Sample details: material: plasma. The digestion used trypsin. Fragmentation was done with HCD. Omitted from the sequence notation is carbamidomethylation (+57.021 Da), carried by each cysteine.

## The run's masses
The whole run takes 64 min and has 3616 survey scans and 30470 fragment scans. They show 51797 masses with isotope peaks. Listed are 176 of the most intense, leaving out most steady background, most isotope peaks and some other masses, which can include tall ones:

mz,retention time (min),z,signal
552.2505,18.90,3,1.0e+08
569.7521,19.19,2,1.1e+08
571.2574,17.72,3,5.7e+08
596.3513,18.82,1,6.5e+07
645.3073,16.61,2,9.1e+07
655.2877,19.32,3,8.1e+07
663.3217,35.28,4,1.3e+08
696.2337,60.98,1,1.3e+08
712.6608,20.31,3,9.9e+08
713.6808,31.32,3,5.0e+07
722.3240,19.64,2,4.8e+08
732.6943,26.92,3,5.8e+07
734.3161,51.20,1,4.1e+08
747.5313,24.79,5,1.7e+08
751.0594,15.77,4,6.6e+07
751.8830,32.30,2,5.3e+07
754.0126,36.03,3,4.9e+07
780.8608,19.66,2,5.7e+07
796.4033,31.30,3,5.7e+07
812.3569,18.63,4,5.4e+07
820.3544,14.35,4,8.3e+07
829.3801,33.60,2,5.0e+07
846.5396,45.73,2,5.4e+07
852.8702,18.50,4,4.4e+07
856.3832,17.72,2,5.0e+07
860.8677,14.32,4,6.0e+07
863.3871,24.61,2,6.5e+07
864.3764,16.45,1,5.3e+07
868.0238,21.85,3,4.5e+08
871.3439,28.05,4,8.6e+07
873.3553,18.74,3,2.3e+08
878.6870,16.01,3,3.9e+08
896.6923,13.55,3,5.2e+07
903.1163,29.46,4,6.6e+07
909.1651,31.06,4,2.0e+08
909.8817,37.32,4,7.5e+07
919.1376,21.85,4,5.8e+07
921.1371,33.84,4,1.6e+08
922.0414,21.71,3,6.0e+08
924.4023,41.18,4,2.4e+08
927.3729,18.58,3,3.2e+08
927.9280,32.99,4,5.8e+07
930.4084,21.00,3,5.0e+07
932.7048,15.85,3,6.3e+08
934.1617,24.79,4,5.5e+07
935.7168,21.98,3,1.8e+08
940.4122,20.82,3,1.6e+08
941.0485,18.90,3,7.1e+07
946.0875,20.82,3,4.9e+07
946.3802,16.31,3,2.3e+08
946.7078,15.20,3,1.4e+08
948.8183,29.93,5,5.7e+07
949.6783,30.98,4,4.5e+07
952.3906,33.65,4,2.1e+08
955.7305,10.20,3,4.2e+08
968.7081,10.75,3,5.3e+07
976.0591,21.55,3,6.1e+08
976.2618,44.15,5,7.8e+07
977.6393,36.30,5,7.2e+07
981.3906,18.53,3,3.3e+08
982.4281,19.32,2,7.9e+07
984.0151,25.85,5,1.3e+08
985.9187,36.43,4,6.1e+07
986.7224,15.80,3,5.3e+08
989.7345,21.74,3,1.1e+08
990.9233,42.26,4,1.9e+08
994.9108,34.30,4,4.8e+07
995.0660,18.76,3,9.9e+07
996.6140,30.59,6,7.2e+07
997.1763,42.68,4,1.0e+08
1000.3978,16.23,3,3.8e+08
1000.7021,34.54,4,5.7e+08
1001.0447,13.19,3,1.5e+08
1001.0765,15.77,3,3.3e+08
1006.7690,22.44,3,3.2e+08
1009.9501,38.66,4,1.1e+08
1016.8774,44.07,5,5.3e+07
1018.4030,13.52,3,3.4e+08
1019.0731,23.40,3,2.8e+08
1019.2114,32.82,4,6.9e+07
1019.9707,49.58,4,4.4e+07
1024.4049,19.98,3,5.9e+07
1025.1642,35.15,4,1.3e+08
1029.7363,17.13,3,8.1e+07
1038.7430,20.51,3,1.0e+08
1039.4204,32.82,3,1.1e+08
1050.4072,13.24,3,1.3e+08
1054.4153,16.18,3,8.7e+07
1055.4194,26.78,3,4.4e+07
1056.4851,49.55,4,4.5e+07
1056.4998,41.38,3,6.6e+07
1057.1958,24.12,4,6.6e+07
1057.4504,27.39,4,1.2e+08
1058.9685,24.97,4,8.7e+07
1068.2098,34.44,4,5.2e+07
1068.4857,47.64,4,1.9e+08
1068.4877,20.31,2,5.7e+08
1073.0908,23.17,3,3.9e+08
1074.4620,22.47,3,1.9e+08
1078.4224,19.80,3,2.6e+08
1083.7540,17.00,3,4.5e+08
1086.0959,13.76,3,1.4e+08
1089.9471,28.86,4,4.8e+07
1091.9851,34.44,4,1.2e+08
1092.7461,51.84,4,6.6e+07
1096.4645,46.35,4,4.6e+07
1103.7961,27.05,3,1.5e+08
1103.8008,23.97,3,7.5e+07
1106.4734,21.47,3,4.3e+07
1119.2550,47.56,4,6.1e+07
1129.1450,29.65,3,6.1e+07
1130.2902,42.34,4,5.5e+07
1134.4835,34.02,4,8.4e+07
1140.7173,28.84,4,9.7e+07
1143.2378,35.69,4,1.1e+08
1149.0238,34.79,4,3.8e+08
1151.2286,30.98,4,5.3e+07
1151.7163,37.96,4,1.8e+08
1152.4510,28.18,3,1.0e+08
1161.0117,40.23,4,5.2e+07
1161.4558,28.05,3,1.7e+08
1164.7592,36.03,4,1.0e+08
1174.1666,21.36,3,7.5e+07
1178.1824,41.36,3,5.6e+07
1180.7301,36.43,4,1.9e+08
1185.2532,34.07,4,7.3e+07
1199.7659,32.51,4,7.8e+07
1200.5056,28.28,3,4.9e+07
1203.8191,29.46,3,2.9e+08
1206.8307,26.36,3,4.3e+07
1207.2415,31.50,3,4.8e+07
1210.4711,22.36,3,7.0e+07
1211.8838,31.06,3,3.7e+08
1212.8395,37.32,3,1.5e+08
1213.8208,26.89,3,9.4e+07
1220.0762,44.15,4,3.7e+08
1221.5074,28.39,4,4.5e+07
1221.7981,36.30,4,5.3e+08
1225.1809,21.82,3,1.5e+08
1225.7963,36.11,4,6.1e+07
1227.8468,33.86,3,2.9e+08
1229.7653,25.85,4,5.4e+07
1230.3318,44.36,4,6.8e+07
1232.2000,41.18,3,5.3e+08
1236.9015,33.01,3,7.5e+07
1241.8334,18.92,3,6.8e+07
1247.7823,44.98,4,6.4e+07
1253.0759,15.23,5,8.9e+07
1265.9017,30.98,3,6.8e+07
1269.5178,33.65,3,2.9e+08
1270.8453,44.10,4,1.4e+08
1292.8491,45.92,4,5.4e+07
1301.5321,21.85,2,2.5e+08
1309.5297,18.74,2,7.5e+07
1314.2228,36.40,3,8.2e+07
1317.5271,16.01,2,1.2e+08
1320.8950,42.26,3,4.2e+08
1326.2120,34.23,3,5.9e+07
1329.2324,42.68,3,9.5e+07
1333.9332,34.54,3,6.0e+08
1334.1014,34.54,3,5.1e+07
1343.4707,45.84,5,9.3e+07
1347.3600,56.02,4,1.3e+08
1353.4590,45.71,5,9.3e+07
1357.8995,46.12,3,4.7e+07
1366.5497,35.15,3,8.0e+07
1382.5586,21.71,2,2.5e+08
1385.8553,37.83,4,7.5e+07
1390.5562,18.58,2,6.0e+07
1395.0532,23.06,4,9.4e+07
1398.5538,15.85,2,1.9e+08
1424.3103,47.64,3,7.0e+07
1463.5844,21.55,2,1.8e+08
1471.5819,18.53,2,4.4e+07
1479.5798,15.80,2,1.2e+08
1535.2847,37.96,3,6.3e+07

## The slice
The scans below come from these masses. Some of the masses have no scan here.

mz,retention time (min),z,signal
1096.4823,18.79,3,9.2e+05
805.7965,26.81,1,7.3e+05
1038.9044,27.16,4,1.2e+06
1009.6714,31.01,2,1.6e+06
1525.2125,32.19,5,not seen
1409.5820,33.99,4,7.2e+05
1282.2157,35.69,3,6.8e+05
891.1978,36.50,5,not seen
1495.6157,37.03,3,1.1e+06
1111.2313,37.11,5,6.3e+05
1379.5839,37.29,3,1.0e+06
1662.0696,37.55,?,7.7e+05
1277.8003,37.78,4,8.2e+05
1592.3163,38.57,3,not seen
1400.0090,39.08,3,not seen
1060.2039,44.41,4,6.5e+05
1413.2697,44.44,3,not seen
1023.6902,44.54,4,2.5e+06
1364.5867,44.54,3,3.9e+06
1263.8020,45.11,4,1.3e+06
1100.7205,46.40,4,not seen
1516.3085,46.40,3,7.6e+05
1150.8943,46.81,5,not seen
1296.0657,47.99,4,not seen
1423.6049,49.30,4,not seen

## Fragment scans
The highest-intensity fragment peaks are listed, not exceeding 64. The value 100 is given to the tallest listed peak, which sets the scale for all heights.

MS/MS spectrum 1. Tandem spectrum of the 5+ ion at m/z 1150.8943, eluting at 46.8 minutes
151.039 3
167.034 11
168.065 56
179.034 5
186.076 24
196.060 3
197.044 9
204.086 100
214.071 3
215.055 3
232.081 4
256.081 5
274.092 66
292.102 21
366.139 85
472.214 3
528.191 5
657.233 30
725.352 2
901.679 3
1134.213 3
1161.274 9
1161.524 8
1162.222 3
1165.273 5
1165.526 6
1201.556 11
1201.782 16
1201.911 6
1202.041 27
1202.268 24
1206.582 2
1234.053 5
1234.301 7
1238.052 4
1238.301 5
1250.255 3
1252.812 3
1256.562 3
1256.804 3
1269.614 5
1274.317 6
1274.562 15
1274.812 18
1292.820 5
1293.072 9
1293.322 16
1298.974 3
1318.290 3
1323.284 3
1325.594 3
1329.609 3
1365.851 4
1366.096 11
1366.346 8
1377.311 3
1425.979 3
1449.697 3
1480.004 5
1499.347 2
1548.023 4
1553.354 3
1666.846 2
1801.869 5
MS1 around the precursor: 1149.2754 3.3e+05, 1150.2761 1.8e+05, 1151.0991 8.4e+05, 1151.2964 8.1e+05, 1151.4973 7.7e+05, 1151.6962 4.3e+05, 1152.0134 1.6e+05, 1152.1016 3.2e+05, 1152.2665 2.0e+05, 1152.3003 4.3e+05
ID: none found

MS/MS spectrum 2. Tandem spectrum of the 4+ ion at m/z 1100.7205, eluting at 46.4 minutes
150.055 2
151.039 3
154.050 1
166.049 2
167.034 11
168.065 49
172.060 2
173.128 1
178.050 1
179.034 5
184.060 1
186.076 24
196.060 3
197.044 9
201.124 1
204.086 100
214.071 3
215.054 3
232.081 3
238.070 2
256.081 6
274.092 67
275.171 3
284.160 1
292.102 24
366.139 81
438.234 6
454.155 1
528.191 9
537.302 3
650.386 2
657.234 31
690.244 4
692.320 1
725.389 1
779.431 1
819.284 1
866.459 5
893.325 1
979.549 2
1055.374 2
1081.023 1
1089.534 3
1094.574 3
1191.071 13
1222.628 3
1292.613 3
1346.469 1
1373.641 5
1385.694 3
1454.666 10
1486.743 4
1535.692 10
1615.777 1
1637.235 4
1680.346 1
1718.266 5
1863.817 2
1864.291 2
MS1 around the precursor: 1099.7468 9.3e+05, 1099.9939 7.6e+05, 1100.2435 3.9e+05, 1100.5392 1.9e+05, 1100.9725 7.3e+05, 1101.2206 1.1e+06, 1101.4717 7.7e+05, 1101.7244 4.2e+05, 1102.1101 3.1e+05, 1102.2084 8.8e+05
ID: SLTFNETYQDISELVYGAK carrying about 2222 Da of N-glycan of unsettled composition
P(correct): 90%
Runners-up: nothing close
Fragment ions:
- y3, 275.17
- y4, 438.23
- y5, 537.30
- y6, 650.39
- y7, 779.43
- y8, 866.46
- y9, 979.55
- y10, 1094.57
- y11, 1222.63
- y12, 1385.69
- y13, 1486.74
- y14, 1615.78
- b2, 201.12
- b6, 692.32
- b3-H2O, 284.16
- a2, 173.13
- oxonium HexNAc-2H2O, 168.07
- oxonium HexNAc-H2O, 186.08
- oxonium HexNAc, 204.09
- oxonium NeuAc-H2O, 274.09
- oxonium NeuAc, 292.10
- oxonium HexHexNAc, 366.14
- oxonium Hex2HexNAc, 528.19
- oxonium HexHexNAcNeuAc, 657.23
- Y0²⁺, 1089.53
- Y1²⁺, 1191.07
- Y2²⁺, 1292.61
- Y3²⁺, 1373.64
- Y4²⁺, 1454.67
- Y5²⁺, 1535.69

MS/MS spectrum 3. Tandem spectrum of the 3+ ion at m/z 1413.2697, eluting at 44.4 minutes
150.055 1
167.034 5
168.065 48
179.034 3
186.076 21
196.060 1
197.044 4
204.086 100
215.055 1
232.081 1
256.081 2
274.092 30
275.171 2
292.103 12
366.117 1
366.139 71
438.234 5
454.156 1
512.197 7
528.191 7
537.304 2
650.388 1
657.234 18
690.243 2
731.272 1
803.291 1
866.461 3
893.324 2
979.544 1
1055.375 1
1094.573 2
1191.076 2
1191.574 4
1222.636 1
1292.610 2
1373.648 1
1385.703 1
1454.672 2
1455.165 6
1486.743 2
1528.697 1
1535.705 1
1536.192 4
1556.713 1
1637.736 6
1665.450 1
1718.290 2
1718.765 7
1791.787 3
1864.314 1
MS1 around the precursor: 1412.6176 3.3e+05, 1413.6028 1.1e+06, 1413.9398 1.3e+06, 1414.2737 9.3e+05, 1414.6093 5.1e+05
ID: SLTFN[Glycan:HexNAc4Hex5Fuc1NeuAc1]ETYQDISELVYGAK
P(correct): 90%
Runners-up: nothing close
Fragment ions:
- y3, 275.17
- y4, 438.23
- y5, 537.30
- y6, 650.39
- y8, 866.46
- y9, 979.54
- y10, 1094.57
- y11, 1222.64
- y12, 1385.70
- y13, 1486.74
- oxonium HexNAc-2H2O, 168.07
- oxonium HexNAc-H2O, 186.08
- oxonium HexNAc, 204.09
- oxonium NeuAc-H2O, 274.09
- oxonium NeuAc, 292.10
- oxonium HexHexNAc, 366.14
- oxonium HexHexNAcFuc, 512.20
- oxonium Hex2HexNAc, 528.19
- oxonium HexHexNAcNeuAc, 657.23
- Y1²⁺, 1191.08
- Y2²⁺, 1292.61
- Y3²⁺, 1373.65
- Y4²⁺, 1454.67
- Y5²⁺, 1535.71
- Y1²⁺ iso1, 1191.57

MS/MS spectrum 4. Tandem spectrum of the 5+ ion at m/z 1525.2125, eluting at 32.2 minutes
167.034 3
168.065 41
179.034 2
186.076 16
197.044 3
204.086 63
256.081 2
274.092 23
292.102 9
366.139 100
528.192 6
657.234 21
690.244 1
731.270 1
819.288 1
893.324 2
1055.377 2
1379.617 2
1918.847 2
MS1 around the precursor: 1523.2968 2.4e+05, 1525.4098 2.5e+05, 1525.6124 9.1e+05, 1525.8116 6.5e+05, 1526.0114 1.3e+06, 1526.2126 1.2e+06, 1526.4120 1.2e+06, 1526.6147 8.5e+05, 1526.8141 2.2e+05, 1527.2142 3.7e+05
ID: none found

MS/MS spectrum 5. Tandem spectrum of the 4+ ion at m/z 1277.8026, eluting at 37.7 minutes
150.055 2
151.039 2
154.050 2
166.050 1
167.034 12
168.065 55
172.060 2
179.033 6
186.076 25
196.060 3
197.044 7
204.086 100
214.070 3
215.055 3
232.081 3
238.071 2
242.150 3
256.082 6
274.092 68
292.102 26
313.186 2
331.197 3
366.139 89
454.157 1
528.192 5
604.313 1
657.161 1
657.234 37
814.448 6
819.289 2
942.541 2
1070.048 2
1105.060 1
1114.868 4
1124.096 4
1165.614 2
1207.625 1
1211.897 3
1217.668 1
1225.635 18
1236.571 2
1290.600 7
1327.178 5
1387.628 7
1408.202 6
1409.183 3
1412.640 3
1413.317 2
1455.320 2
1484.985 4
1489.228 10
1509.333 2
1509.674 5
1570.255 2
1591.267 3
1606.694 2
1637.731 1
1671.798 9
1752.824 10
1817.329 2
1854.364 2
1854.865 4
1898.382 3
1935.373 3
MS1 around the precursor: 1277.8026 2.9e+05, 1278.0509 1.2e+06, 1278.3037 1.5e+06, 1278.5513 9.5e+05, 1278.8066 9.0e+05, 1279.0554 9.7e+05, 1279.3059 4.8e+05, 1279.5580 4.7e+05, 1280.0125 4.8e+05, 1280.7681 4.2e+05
ID: LQAPLN[Glycan:HexNAc5Hex6NeuAc3]YTEFQKPICLPSK
P(correct): 90%
Runners-up: nothing close
Fragment ions:
- y3, 331.20
- y5, 604.31
- y7, 814.45
- y8, 942.54
- y10, 1217.67
- b2, 242.15
- b3, 313.19
- oxonium HexNAc-2H2O, 168.07
- oxonium HexNAc-H2O, 186.08
- oxonium HexNAc, 204.09
- oxonium NeuAc-H2O, 274.09
- oxonium NeuAc, 292.10
- oxonium HexHexNAc, 366.14
- oxonium Hex2HexNAc, 528.19
- oxonium HexHexNAcNeuAc, 657.23
- Y0²⁺, 1124.10
- Y1²⁺, 1225.64
- Y2²⁺, 1327.18
- Y3²⁺, 1408.20
- Y4²⁺, 1489.23
- Y5²⁺, 1570.26

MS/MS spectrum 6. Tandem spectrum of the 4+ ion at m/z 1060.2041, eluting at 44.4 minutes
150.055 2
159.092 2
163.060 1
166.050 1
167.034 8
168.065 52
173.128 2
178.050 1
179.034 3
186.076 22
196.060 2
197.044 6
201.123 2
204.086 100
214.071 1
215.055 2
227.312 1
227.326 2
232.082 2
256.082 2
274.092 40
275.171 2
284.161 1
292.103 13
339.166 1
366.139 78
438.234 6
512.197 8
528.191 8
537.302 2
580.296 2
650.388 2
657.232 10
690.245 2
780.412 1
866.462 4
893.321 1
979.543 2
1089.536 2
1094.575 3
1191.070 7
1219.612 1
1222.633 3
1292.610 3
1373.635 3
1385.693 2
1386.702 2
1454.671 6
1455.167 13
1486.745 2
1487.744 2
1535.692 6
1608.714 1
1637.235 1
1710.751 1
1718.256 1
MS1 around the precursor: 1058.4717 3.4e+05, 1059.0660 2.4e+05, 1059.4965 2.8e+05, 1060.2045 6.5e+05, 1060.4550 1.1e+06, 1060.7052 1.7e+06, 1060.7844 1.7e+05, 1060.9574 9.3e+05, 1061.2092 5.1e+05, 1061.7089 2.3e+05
ID: SLTFN[Glycan:HexNAc4Hex5Fuc1NeuAc1]ETYQDISELVYGAK
P(correct): 90%
Runners-up: nothing close
Fragment ions:
- y3, 275.17
- y4, 438.23
- y5, 537.30
- y6, 650.39
- y8, 866.46
- y9, 979.54
- y10, 1094.58
- y11, 1222.63
- y12, 1385.69
- y13, 1486.75
- b2, 201.12
- b3-H2O, 284.16
- a2, 173.13
- oxonium HexNAc-2H2O, 168.07
- oxonium HexNAc-H2O, 186.08
- oxonium HexNAc, 204.09
- oxonium NeuAc-H2O, 274.09
- oxonium NeuAc, 292.10
- oxonium HexHexNAc, 366.14
- oxonium HexHexNAcFuc, 512.20
- oxonium Hex2HexNAc, 528.19
- oxonium HexHexNAcNeuAc, 657.23
- Y0²⁺, 1089.54
- Y1²⁺, 1191.07
- Y2²⁺, 1292.61
- Y3²⁺, 1373.64
- Y4²⁺, 1454.67
- Y5²⁺, 1535.69
- y12 iso1, 1386.70
- Y4²⁺ iso1, 1455.17
- y13 iso1, 1487.74

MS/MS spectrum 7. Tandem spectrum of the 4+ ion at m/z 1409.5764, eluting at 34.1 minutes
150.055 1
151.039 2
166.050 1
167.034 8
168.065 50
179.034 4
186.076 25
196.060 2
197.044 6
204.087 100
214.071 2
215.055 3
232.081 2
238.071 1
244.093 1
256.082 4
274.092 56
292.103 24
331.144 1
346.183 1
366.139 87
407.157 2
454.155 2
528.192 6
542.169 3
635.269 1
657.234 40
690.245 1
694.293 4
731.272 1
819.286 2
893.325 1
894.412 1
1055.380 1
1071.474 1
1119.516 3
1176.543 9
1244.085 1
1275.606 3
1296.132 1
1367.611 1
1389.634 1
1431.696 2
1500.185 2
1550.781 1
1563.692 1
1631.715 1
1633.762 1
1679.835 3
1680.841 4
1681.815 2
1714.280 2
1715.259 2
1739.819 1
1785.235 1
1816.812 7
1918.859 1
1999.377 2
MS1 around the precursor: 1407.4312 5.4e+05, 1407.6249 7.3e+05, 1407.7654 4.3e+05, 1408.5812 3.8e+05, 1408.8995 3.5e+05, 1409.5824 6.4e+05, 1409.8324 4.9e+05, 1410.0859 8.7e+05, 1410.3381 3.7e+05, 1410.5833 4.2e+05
ID: DQYVEPEN[Glycan:HexNAc4Hex5NeuAc2]VTIQCDSGYGVVGPQSITCSGNR via the M+1 peak
P(correct): 90%
Runners-up: nothing close
Fragment ions:
- y3, 346.18
- y6, 694.29
- y8, 894.41
- y10, 1119.52
- y11, 1176.54
- y12, 1275.61
- y14, 1431.70
- y20²⁺, 1071.47
- b2, 244.09
- b3, 407.16
- b5, 635.27
- y16-H2O, 1633.76
- y26-NH3²⁺, 1389.63
- oxonium HexNAc-2H2O, 168.07
- oxonium HexNAc-H2O, 186.08
- oxonium HexNAc, 204.09
- oxonium NeuAc-H2O, 274.09
- oxonium NeuAc, 292.10
- oxonium HexHexNAc, 366.14
- oxonium Hex2HexNAc, 528.19
- oxonium HexHexNAcNeuAc, 657.23
- Y0²⁺, 1715.26
- Y1²⁺, 1816.81
- Y3²⁺, 1999.38

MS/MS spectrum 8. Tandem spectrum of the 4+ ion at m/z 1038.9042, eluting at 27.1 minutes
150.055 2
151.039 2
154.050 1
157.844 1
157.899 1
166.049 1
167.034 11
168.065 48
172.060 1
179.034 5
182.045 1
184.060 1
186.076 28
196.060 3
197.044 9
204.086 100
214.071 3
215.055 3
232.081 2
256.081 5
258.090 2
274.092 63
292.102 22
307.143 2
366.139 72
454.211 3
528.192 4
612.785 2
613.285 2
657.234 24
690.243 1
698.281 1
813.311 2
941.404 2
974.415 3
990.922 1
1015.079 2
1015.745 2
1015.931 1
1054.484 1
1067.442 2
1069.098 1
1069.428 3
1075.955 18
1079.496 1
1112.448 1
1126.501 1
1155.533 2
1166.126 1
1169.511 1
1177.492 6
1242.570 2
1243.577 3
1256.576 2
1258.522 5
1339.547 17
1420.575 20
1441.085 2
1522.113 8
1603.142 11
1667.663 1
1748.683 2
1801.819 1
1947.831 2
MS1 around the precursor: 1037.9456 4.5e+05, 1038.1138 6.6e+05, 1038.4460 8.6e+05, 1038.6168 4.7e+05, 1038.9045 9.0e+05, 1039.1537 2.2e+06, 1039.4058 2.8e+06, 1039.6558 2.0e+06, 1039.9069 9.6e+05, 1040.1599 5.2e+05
ID: CGN[Glycan:HexNAc4Hex5NeuAc2]CSLTTLKDEDFCK
P(correct): 90%
Runners-up: nothing close
Fragment ions:
- y2, 307.14
- y3, 454.21
- y5, 698.28
- y6, 813.31
- y7, 941.40
- y8, 1054.48
- y9, 1155.53
- y10, 1256.58
- oxonium HexNAc-2H2O, 168.07
- oxonium HexNAc-H2O, 186.08
- oxonium HexNAc, 204.09
- oxonium NeuAc-H2O, 274.09
- oxonium NeuAc, 292.10
- oxonium HexHexNAc, 366.14
- oxonium Hex2HexNAc, 528.19
- oxonium HexHexNAcNeuAc, 657.23
- Y0²⁺, 974.42
- Y1²⁺, 1075.96
- Y2²⁺, 1177.49
- Y3²⁺, 1258.52
- Y4²⁺, 1339.55
- Y5²⁺, 1420.58
- Y0, 1947.83

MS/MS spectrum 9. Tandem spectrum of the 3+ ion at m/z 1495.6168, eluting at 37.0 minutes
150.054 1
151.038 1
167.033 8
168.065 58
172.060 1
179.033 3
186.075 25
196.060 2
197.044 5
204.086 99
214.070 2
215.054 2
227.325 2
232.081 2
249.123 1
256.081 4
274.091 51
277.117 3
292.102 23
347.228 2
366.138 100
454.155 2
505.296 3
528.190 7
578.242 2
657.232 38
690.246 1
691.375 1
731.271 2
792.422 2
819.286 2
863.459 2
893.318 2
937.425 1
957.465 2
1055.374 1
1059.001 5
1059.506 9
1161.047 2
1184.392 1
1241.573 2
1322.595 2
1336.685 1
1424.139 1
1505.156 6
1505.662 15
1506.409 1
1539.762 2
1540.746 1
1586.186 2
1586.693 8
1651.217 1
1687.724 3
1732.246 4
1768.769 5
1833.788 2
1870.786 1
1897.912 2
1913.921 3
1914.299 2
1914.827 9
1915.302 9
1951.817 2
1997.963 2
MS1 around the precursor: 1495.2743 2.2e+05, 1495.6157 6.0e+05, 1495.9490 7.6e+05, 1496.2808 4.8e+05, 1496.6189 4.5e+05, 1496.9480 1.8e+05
ID: FEVDSPVYN[Glycan:HexNAc5Hex6NeuAc2]ATWSASLK via the M+1 peak
P(correct): 90%
Runners-up: nothing close
Fragment ions:
- y3, 347.23
- y5, 505.30
- y6, 691.38
- y7, 792.42
- y8, 863.46
- y12, 1336.69
- b2, 277.12
- b5, 578.24
- b8, 937.43
- a2, 249.12
- oxonium HexNAc-2H2O, 168.07
- oxonium HexNAc-H2O, 186.08
- oxonium HexNAc, 204.09
- oxonium NeuAc-H2O, 274.09
- oxonium NeuAc, 292.10
- oxonium HexHexNAc, 366.14
- oxonium Hex2HexNAc, 528.19
- oxonium HexHexNAcNeuAc, 657.23
- Y0²⁺, 957.47
- Y1²⁺, 1059.00
- Y3²⁺, 1241.57
- Y4²⁺, 1322.60
- Y0, 1913.92
- Y1²⁺ iso1, 1059.51

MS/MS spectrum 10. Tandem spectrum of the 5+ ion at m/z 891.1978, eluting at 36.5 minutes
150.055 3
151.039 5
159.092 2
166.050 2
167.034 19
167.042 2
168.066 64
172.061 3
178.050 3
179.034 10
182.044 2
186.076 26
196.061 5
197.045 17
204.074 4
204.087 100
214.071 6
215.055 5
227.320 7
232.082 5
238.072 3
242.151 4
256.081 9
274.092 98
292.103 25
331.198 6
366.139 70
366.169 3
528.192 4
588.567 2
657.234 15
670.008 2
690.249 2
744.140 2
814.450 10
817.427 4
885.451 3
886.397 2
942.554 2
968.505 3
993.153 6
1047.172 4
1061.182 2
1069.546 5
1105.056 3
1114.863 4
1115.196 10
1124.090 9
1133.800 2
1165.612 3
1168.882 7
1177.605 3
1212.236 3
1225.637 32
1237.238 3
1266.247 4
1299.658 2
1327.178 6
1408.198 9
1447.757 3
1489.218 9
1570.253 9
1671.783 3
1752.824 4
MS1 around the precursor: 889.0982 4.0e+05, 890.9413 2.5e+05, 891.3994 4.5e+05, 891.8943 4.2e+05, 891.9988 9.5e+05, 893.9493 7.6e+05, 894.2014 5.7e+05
ID: LQAPLN[Glycan:HexNAc4Hex5NeuAc2]YTEFQKPICLPSK
P(correct): 90%
Runners-up: nothing close
Fragment ions:
- y3, 331.20
- y7, 814.45
- y8, 942.55
- y12, 1447.76
- b2, 242.15
- b10, 1177.61
- oxonium HexNAc-2H2O, 168.07
- oxonium HexNAc-H2O, 186.08
- oxonium HexNAc, 204.09
- oxonium NeuAc-H2O, 274.09
- oxonium NeuAc, 292.10
- oxonium HexHexNAc, 366.14
- oxonium Hex2HexNAc, 528.19
- oxonium HexHexNAcNeuAc, 657.23
- Y1³⁺, 817.43
- Y4³⁺, 993.15
- Y5³⁺, 1047.17
- Y0²⁺, 1124.09
- Y1²⁺, 1225.64
- Y2²⁺, 1327.18
- Y3²⁺, 1408.20
- Y4²⁺, 1489.22
- Y5²⁺, 1570.25

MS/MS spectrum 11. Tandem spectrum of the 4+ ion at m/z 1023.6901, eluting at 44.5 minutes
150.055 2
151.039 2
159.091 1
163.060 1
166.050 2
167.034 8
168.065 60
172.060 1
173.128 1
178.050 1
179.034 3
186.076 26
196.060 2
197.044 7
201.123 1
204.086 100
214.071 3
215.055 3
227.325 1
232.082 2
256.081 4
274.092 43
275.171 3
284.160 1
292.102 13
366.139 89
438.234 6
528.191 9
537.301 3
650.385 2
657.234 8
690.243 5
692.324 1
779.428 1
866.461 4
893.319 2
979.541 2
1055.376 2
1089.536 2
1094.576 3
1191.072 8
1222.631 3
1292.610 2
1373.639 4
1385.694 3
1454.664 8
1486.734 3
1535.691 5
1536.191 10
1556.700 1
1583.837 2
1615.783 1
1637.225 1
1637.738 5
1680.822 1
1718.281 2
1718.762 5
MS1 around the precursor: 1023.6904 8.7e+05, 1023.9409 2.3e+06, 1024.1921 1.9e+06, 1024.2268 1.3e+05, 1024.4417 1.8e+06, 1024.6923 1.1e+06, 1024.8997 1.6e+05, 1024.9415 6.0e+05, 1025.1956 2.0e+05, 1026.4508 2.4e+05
ID: SLTFN[Glycan:HexNAc4Hex5NeuAc1]ETYQDISELVYGAK
P(correct): 90%
Runners-up: nothing close
Fragment ions:
- y3, 275.17
- y4, 438.23
- y5, 537.30
- y6, 650.39
- y7, 779.43
- y8, 866.46
- y9, 979.54
- y10, 1094.58
- y11, 1222.63
- y12, 1385.69
- y13, 1486.73
- y14, 1615.78
- b2, 201.12
- b6, 692.32
- b3-H2O, 284.16
- a2, 173.13
- oxonium HexNAc-2H2O, 168.07
- oxonium HexNAc-H2O, 186.08
- oxonium HexNAc, 204.09
- oxonium NeuAc-H2O, 274.09
- oxonium NeuAc, 292.10
- oxonium HexHexNAc, 366.14
- oxonium Hex2HexNAc, 528.19
- oxonium HexHexNAcNeuAc, 657.23
- Y0²⁺, 1089.54
- Y1²⁺, 1191.07
- Y2²⁺, 1292.61
- Y3²⁺, 1373.64
- Y4²⁺, 1454.66
- Y5²⁺, 1535.69
- Y5²⁺ iso1, 1536.19

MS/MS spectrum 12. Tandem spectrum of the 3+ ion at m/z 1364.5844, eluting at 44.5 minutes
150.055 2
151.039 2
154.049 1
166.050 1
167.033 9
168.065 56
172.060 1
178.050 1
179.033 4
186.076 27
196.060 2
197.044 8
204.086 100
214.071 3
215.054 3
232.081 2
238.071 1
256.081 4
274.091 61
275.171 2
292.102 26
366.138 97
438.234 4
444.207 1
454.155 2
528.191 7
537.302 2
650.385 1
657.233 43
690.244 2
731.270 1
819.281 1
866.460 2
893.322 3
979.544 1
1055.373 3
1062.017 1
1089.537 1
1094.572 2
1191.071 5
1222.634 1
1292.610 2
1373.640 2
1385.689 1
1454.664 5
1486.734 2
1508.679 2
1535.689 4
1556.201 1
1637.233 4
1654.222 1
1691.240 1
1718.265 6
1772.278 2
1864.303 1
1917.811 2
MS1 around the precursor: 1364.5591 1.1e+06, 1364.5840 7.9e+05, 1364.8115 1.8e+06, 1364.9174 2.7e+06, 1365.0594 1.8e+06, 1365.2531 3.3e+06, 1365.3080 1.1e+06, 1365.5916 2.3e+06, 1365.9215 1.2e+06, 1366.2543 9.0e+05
ID: SLTFN[Glycan:HexNAc4Hex5NeuAc1]ETYQDISELVYGAK
P(correct): 90%
Runners-up: nothing close
Fragment ions:
- y3, 275.17
- y4, 438.23
- y5, 537.30
- y6, 650.39
- y8, 866.46
- y9, 979.54
- y10, 1094.57
- y11, 1222.63
- y12, 1385.69
- y13, 1486.73
- oxonium HexNAc-2H2O, 168.07
- oxonium HexNAc-H2O, 186.08
- oxonium HexNAc, 204.09
- oxonium NeuAc-H2O, 274.09
- oxonium NeuAc, 292.10
- oxonium HexHexNAc, 366.14
- oxonium Hex2HexNAc, 528.19
- oxonium HexHexNAcNeuAc, 657.23
- Y0²⁺, 1089.54
- Y1²⁺, 1191.07
- Y2²⁺, 1292.61
- Y3²⁺, 1373.64
- Y4²⁺, 1454.66
- Y5²⁺, 1535.69
- internal QDIS, 444.21

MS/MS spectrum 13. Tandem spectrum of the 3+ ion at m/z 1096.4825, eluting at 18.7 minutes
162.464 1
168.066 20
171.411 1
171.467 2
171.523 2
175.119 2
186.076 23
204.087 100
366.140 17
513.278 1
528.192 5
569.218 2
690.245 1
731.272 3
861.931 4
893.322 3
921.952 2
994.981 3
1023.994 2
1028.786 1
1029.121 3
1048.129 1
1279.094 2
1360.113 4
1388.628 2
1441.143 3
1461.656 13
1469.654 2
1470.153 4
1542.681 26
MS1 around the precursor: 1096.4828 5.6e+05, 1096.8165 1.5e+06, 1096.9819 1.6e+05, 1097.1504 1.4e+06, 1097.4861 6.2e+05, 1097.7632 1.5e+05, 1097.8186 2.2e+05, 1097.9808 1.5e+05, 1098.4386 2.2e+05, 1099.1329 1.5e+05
ID: no peptide assigned

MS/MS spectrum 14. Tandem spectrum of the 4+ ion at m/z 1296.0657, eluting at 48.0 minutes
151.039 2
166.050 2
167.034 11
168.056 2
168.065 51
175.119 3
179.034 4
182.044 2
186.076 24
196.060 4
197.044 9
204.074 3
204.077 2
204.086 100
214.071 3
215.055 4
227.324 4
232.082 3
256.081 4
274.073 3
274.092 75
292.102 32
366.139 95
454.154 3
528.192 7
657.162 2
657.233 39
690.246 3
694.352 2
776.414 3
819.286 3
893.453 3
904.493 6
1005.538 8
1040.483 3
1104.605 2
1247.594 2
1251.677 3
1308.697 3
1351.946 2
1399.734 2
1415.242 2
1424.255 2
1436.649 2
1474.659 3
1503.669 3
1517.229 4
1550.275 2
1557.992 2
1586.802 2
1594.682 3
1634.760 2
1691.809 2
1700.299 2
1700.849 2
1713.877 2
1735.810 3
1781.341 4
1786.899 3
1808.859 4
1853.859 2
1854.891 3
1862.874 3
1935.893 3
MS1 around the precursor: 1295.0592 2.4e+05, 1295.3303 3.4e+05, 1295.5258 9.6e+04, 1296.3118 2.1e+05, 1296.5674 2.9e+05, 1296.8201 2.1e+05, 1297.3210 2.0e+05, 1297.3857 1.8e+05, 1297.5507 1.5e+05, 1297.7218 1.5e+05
ID: AN[Glycan:HexNAc4Hex5Fuc1NeuAc2]LSSQALQMSLDYGFVTPLTSMSIR
P(correct): 90%
Runners-up: nothing close
Fragment ions:
- y1, 175.12
- y6, 694.35
- y8, 904.49
- y9, 1005.54
- y10, 1104.61
- y11, 1251.68
- y12, 1308.70
- y14, 1586.80
- y16, 1786.90
- b17-NH3, 1808.86
- oxonium HexNAc-2H2O, 168.07
- oxonium HexNAc-H2O, 186.08
- oxonium HexNAc, 204.09
- oxonium NeuAc-H2O, 274.09
- oxonium NeuAc, 292.10
- oxonium HexHexNAc, 366.14
- oxonium Hex2HexNAc, 528.19
- oxonium HexHexNAcNeuAc, 657.23
- Y1²⁺, 1517.23
- Y2+Fuc²⁺, 1691.81

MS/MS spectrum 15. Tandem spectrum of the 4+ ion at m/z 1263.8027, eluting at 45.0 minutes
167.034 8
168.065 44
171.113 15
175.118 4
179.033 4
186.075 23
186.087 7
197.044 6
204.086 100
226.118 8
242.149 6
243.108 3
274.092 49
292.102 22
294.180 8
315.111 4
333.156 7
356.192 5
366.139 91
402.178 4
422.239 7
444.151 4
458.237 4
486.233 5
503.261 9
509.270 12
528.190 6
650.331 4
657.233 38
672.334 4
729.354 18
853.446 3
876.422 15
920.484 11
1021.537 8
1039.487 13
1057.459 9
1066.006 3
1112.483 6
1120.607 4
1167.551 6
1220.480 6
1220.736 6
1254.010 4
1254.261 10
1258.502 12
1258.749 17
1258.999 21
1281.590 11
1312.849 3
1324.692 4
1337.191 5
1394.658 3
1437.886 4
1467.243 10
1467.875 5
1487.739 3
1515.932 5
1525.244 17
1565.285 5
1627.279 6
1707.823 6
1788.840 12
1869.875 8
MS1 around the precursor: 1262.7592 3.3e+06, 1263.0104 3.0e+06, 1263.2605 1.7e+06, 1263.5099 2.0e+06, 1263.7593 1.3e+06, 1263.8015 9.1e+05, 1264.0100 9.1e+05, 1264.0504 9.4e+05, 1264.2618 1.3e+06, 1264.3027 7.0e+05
ID: AN[Glycan:HexNAc4Hex5NeuAc2]LSSQALQMSLDYGFVTPLTSM[Oxidation]SIR via the M+1 peak
P(correct): 90%
Runners-up: nothing close
Fragment ions:
- y1, 175.12
- y8, 920.48
- y9, 1021.54
- y10, 1120.61
- y12, 1324.69
- y13, 1487.74
- b2, 186.09
- b7, 672.33
- oxonium HexNAc-2H2O, 168.07
- oxonium HexNAc-H2O, 186.08
- oxonium HexNAc, 204.09
- oxonium NeuAc-H2O, 274.09
- oxonium NeuAc, 292.10
- oxonium HexHexNAc, 366.14
- oxonium Hex2HexNAc, 528.19
- oxonium HexHexNAcNeuAc, 657.23
- Y1²⁺, 1525.24
- Y3²⁺, 1707.82
- Y4²⁺, 1788.84
- Y5²⁺, 1869.88
- internal LQ, 242.15

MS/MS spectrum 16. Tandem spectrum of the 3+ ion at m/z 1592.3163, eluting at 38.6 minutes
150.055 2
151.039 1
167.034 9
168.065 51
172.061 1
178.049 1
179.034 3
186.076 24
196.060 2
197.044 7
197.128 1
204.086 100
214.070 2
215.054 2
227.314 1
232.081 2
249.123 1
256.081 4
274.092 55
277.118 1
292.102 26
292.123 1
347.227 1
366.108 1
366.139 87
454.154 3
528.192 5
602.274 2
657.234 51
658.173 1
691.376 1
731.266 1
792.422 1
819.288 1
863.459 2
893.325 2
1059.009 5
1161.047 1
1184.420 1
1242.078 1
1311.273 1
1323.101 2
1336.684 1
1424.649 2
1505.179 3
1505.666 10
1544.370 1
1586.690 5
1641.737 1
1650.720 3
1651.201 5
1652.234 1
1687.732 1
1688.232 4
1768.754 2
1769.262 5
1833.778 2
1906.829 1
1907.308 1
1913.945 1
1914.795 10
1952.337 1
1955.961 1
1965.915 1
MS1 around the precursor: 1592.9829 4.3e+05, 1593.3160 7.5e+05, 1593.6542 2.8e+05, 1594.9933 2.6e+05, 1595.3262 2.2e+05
ID: unknown

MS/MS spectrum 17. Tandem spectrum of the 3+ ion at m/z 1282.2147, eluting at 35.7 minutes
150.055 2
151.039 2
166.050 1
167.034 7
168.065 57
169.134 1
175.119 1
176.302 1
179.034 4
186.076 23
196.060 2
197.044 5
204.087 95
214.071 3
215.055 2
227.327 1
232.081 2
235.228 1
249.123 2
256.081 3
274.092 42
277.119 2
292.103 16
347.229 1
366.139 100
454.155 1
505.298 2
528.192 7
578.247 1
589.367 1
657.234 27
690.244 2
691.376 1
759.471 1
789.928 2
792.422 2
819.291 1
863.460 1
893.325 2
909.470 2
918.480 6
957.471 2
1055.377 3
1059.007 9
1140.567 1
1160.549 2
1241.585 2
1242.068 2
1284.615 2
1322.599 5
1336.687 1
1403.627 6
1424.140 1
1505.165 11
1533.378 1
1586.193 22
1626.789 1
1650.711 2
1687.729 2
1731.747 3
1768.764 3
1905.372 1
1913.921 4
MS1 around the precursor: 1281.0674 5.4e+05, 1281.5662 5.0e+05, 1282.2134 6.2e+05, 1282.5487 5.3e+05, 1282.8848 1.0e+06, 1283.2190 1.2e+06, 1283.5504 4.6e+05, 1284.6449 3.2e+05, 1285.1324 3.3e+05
ID: FEVDSPVYNATWSASLK, glycosylated (about 1931 Da of glycan, composition uncertain)
P(correct): 90%
Runners-up: nothing close
Fragment ions:
- y3, 347.23
- y5, 505.30
- y6, 691.38
- y7, 792.42
- y8, 863.46
- y10, 1140.57
- y12, 1336.69
- b2, 277.12
- b5, 578.25
- a2, 249.12
- oxonium HexNAc-2H2O, 168.07
- oxonium HexNAc-H2O, 186.08
- oxonium HexNAc, 204.09
- oxonium HexHexNAc, 366.14
- oxonium Hex2HexNAc, 528.19
- Y0²⁺, 957.47
- Y1²⁺, 1059.01
- Y2²⁺, 1160.55
- Y4²⁺, 1322.60
- Y5²⁺, 1403.63
- Y0, 1913.92

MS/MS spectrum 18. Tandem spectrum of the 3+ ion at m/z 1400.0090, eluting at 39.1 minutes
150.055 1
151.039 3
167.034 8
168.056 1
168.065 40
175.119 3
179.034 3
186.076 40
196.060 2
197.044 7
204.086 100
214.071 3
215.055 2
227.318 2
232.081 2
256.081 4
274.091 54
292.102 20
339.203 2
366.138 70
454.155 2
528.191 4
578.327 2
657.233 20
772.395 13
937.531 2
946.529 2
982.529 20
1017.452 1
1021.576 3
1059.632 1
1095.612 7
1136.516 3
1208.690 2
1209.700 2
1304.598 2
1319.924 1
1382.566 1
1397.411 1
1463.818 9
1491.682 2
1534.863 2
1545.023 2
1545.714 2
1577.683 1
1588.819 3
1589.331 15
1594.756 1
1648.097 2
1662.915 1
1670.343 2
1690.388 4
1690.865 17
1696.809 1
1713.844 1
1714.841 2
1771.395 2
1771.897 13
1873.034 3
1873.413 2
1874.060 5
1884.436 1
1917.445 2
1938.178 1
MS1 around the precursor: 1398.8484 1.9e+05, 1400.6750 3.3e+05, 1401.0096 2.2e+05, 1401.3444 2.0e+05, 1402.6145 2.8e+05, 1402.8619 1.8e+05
ID: unknown

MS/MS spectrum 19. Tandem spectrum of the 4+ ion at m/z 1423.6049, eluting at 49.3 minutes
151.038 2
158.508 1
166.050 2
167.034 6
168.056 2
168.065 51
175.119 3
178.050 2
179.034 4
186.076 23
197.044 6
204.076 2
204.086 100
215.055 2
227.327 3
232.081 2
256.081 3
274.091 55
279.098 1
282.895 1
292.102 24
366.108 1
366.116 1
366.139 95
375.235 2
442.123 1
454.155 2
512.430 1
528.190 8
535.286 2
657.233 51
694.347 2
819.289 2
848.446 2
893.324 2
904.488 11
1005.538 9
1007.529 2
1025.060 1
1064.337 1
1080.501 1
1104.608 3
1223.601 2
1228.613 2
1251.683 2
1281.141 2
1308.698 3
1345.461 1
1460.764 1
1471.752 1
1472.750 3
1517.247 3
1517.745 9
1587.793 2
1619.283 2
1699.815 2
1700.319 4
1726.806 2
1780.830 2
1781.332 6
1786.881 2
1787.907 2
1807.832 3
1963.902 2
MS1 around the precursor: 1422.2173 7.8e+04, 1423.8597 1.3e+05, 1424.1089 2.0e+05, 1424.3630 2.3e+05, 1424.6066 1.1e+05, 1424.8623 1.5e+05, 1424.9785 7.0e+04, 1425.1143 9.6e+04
ID: AN[Glycan:HexNAc5Hex6NeuAc3]LSSQALQMSLDYGFVTPLTSMSIR
P(correct): 90%
Runners-up: nothing close
Fragment ions:
- y1, 175.12
- y3, 375.24
- y6, 694.35
- y8, 904.49
- y9, 1005.54
- y10, 1104.61
- y11, 1251.68
- y12, 1308.70
- y13, 1471.75
- y16, 1786.88
- b16, 1726.81
- oxonium HexNAc-2H2O, 168.07
- oxonium HexNAc-H2O, 186.08
- oxonium HexNAc, 204.09
- oxonium NeuAc-H2O, 274.09
- oxonium NeuAc, 292.10
- oxonium HexHexNAc, 366.14
- oxonium Hex2HexNAc, 528.19
- oxonium HexHexNAcNeuAc, 657.23
- Y1²⁺, 1517.25
- Y3²⁺, 1699.82
- Y4²⁺, 1780.83
- internal DY, 279.10
- Y1²⁺ iso1, 1517.75
- Y3²⁺ iso1, 1700.32
- Y4²⁺ iso1, 1781.33

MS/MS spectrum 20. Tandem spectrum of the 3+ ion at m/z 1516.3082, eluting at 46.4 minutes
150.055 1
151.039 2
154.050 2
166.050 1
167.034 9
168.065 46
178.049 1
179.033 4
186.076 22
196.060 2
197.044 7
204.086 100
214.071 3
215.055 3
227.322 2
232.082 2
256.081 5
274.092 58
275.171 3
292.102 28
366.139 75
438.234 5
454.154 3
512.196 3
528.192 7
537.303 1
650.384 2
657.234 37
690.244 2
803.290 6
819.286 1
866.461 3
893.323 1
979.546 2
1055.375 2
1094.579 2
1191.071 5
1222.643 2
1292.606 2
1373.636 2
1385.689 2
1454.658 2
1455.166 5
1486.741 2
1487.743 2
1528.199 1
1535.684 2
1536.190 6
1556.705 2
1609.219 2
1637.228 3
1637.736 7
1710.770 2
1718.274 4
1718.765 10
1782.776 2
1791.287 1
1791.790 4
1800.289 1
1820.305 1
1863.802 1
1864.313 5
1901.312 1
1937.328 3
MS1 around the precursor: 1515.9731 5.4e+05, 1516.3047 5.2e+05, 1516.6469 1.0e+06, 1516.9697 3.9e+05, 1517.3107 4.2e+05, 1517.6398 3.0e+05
ID: SLTFNETYQDISELVYGAK with an N-glycan of about 2368 Da, composition not settled, taking the precursor as the M+1 isotope peak
P(correct): 90%
Runners-up: nothing close
Fragment ions:
- y3, 275.17
- y4, 438.23
- y5, 537.30
- y6, 650.38
- y8, 866.46
- y9, 979.55
- y10, 1094.58
- y12, 1385.69
- y13, 1486.74
- oxonium HexNAc-2H2O, 168.07
- oxonium HexNAc-H2O, 186.08
- oxonium HexNAc, 204.09
- oxonium NeuAc-H2O, 274.09
- oxonium NeuAc, 292.10
- oxonium HexHexNAc, 366.14
- oxonium HexHexNAcFuc, 512.20
- oxonium Hex2HexNAc, 528.19
- oxonium HexHexNAcNeuAc, 657.23
- Y1²⁺, 1191.07
- Y2²⁺, 1292.61
- Y3²⁺, 1373.64
- Y4²⁺, 1454.66
- Y5²⁺, 1535.68
- Y4²⁺ iso1, 1455.17
- y13 iso1, 1487.74
- Y5²⁺ iso1, 1536.19

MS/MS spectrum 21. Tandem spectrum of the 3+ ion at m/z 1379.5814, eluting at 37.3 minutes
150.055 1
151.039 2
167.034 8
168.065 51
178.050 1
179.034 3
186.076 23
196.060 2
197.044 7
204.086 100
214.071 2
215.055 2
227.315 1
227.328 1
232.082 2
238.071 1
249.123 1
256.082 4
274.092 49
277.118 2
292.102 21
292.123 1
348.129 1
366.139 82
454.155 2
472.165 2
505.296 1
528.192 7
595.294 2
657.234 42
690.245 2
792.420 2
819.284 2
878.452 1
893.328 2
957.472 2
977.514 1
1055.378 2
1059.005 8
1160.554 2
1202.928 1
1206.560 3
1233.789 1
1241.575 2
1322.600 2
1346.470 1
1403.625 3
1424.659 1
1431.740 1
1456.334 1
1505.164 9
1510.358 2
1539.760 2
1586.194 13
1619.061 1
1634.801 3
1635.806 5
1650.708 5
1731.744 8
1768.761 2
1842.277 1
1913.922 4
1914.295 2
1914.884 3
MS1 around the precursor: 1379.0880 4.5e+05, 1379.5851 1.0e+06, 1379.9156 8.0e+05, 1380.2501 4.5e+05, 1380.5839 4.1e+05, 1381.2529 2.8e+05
ID: FEVDSPVYNATWSASLK with an N-glycan of about 2223 Da, composition not settled
P(correct): 90%
Runners-up: nothing close
Fragment ions:
- y5, 505.30
- y7, 792.42
- y9, 977.51
- b2, 277.12
- a2, 249.12
- oxonium HexNAc-2H2O, 168.07
- oxonium HexNAc-H2O, 186.08
- oxonium HexNAc, 204.09
- oxonium HexHexNAc, 366.14
- oxonium Hex2HexNAc, 528.19
- Y0²⁺, 957.47
- Y1²⁺, 1059.01
- Y2²⁺, 1160.55
- Y3²⁺, 1241.58
- Y4²⁺, 1322.60
- Y5²⁺, 1403.63
- Y0, 1913.92

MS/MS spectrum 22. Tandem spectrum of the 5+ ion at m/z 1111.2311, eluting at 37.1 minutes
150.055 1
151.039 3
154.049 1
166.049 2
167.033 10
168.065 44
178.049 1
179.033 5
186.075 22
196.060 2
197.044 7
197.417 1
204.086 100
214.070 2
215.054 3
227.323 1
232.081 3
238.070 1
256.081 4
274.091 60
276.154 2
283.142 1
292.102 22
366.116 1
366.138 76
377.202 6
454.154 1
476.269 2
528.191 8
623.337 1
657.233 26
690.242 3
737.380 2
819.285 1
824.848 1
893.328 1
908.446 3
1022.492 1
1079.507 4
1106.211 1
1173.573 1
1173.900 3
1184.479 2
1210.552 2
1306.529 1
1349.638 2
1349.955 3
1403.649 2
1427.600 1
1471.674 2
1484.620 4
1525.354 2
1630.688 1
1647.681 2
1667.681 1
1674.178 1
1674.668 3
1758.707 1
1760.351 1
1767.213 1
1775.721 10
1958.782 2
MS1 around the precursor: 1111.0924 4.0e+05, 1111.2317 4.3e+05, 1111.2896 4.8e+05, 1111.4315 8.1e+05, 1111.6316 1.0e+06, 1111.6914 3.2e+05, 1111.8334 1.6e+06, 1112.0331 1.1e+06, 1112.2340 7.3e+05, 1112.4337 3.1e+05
ID: not identified

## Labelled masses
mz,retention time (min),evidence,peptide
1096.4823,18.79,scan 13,no label
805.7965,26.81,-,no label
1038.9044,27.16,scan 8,CGN[Glycan:HexNAc4Hex5NeuAc2]CSLTTLKDEDFCK
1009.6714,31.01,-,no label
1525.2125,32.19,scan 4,no label
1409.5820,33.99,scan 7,DQYVEPEN[Glycan:HexNAc4Hex5NeuAc2]VTIQCDSGYGVVGPQSITCSGNR via the M+1 peak
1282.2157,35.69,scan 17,"FEVDSPVYNATWSASLK with an N-glycan of about 1931 Da, composition not settled"
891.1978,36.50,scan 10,LQAPLN[Glycan:HexNAc4Hex5NeuAc2]YTEFQKPICLPSK
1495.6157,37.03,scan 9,FEVDSPVYN[Glycan:HexNAc5Hex6NeuAc2]ATWSASLK via the M+1 peak
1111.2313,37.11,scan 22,no label
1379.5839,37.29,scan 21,"FEVDSPVYNATWSASLK, glycosylated (about 2223 Da of glycan, composition uncertain)"
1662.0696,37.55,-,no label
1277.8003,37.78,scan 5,LQAPLN[Glycan:HexNAc5Hex6NeuAc3]YTEFQKPICLPSK
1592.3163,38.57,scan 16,no label
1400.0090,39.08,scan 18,no label
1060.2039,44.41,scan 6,SLTFN[Glycan:HexNAc4Hex5Fuc1NeuAc1]ETYQDISELVYGAK
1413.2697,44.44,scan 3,SLTFN[Glycan:HexNAc4Hex5Fuc1NeuAc1]ETYQDISELVYGAK
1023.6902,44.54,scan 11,SLTFN[Glycan:HexNAc4Hex5NeuAc1]ETYQDISELVYGAK
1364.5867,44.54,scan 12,SLTFN[Glycan:HexNAc4Hex5NeuAc1]ETYQDISELVYGAK
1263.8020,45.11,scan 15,AN[Glycan:HexNAc4Hex5NeuAc2]LSSQALQMSLDYGFVTPLTSM[Oxidation]SIR via the M+1 peak
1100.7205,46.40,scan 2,"SLTFNETYQDISELVYGAK with an N-glycan of about 2222 Da, composition not settled"
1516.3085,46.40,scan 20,"SLTFNETYQDISELVYGAK with an N-glycan of about 2368 Da, composition not settled, taking the precursor as the M+1 isotope peak"
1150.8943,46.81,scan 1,no label
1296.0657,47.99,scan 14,AN[Glycan:HexNAc4Hex5Fuc1NeuAc2]LSSQALQMSLDYGFVTPLTSMSIR
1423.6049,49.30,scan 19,AN[Glycan:HexNAc5Hex6NeuAc3]LSSQALQMSLDYGFVTPLTSMSIR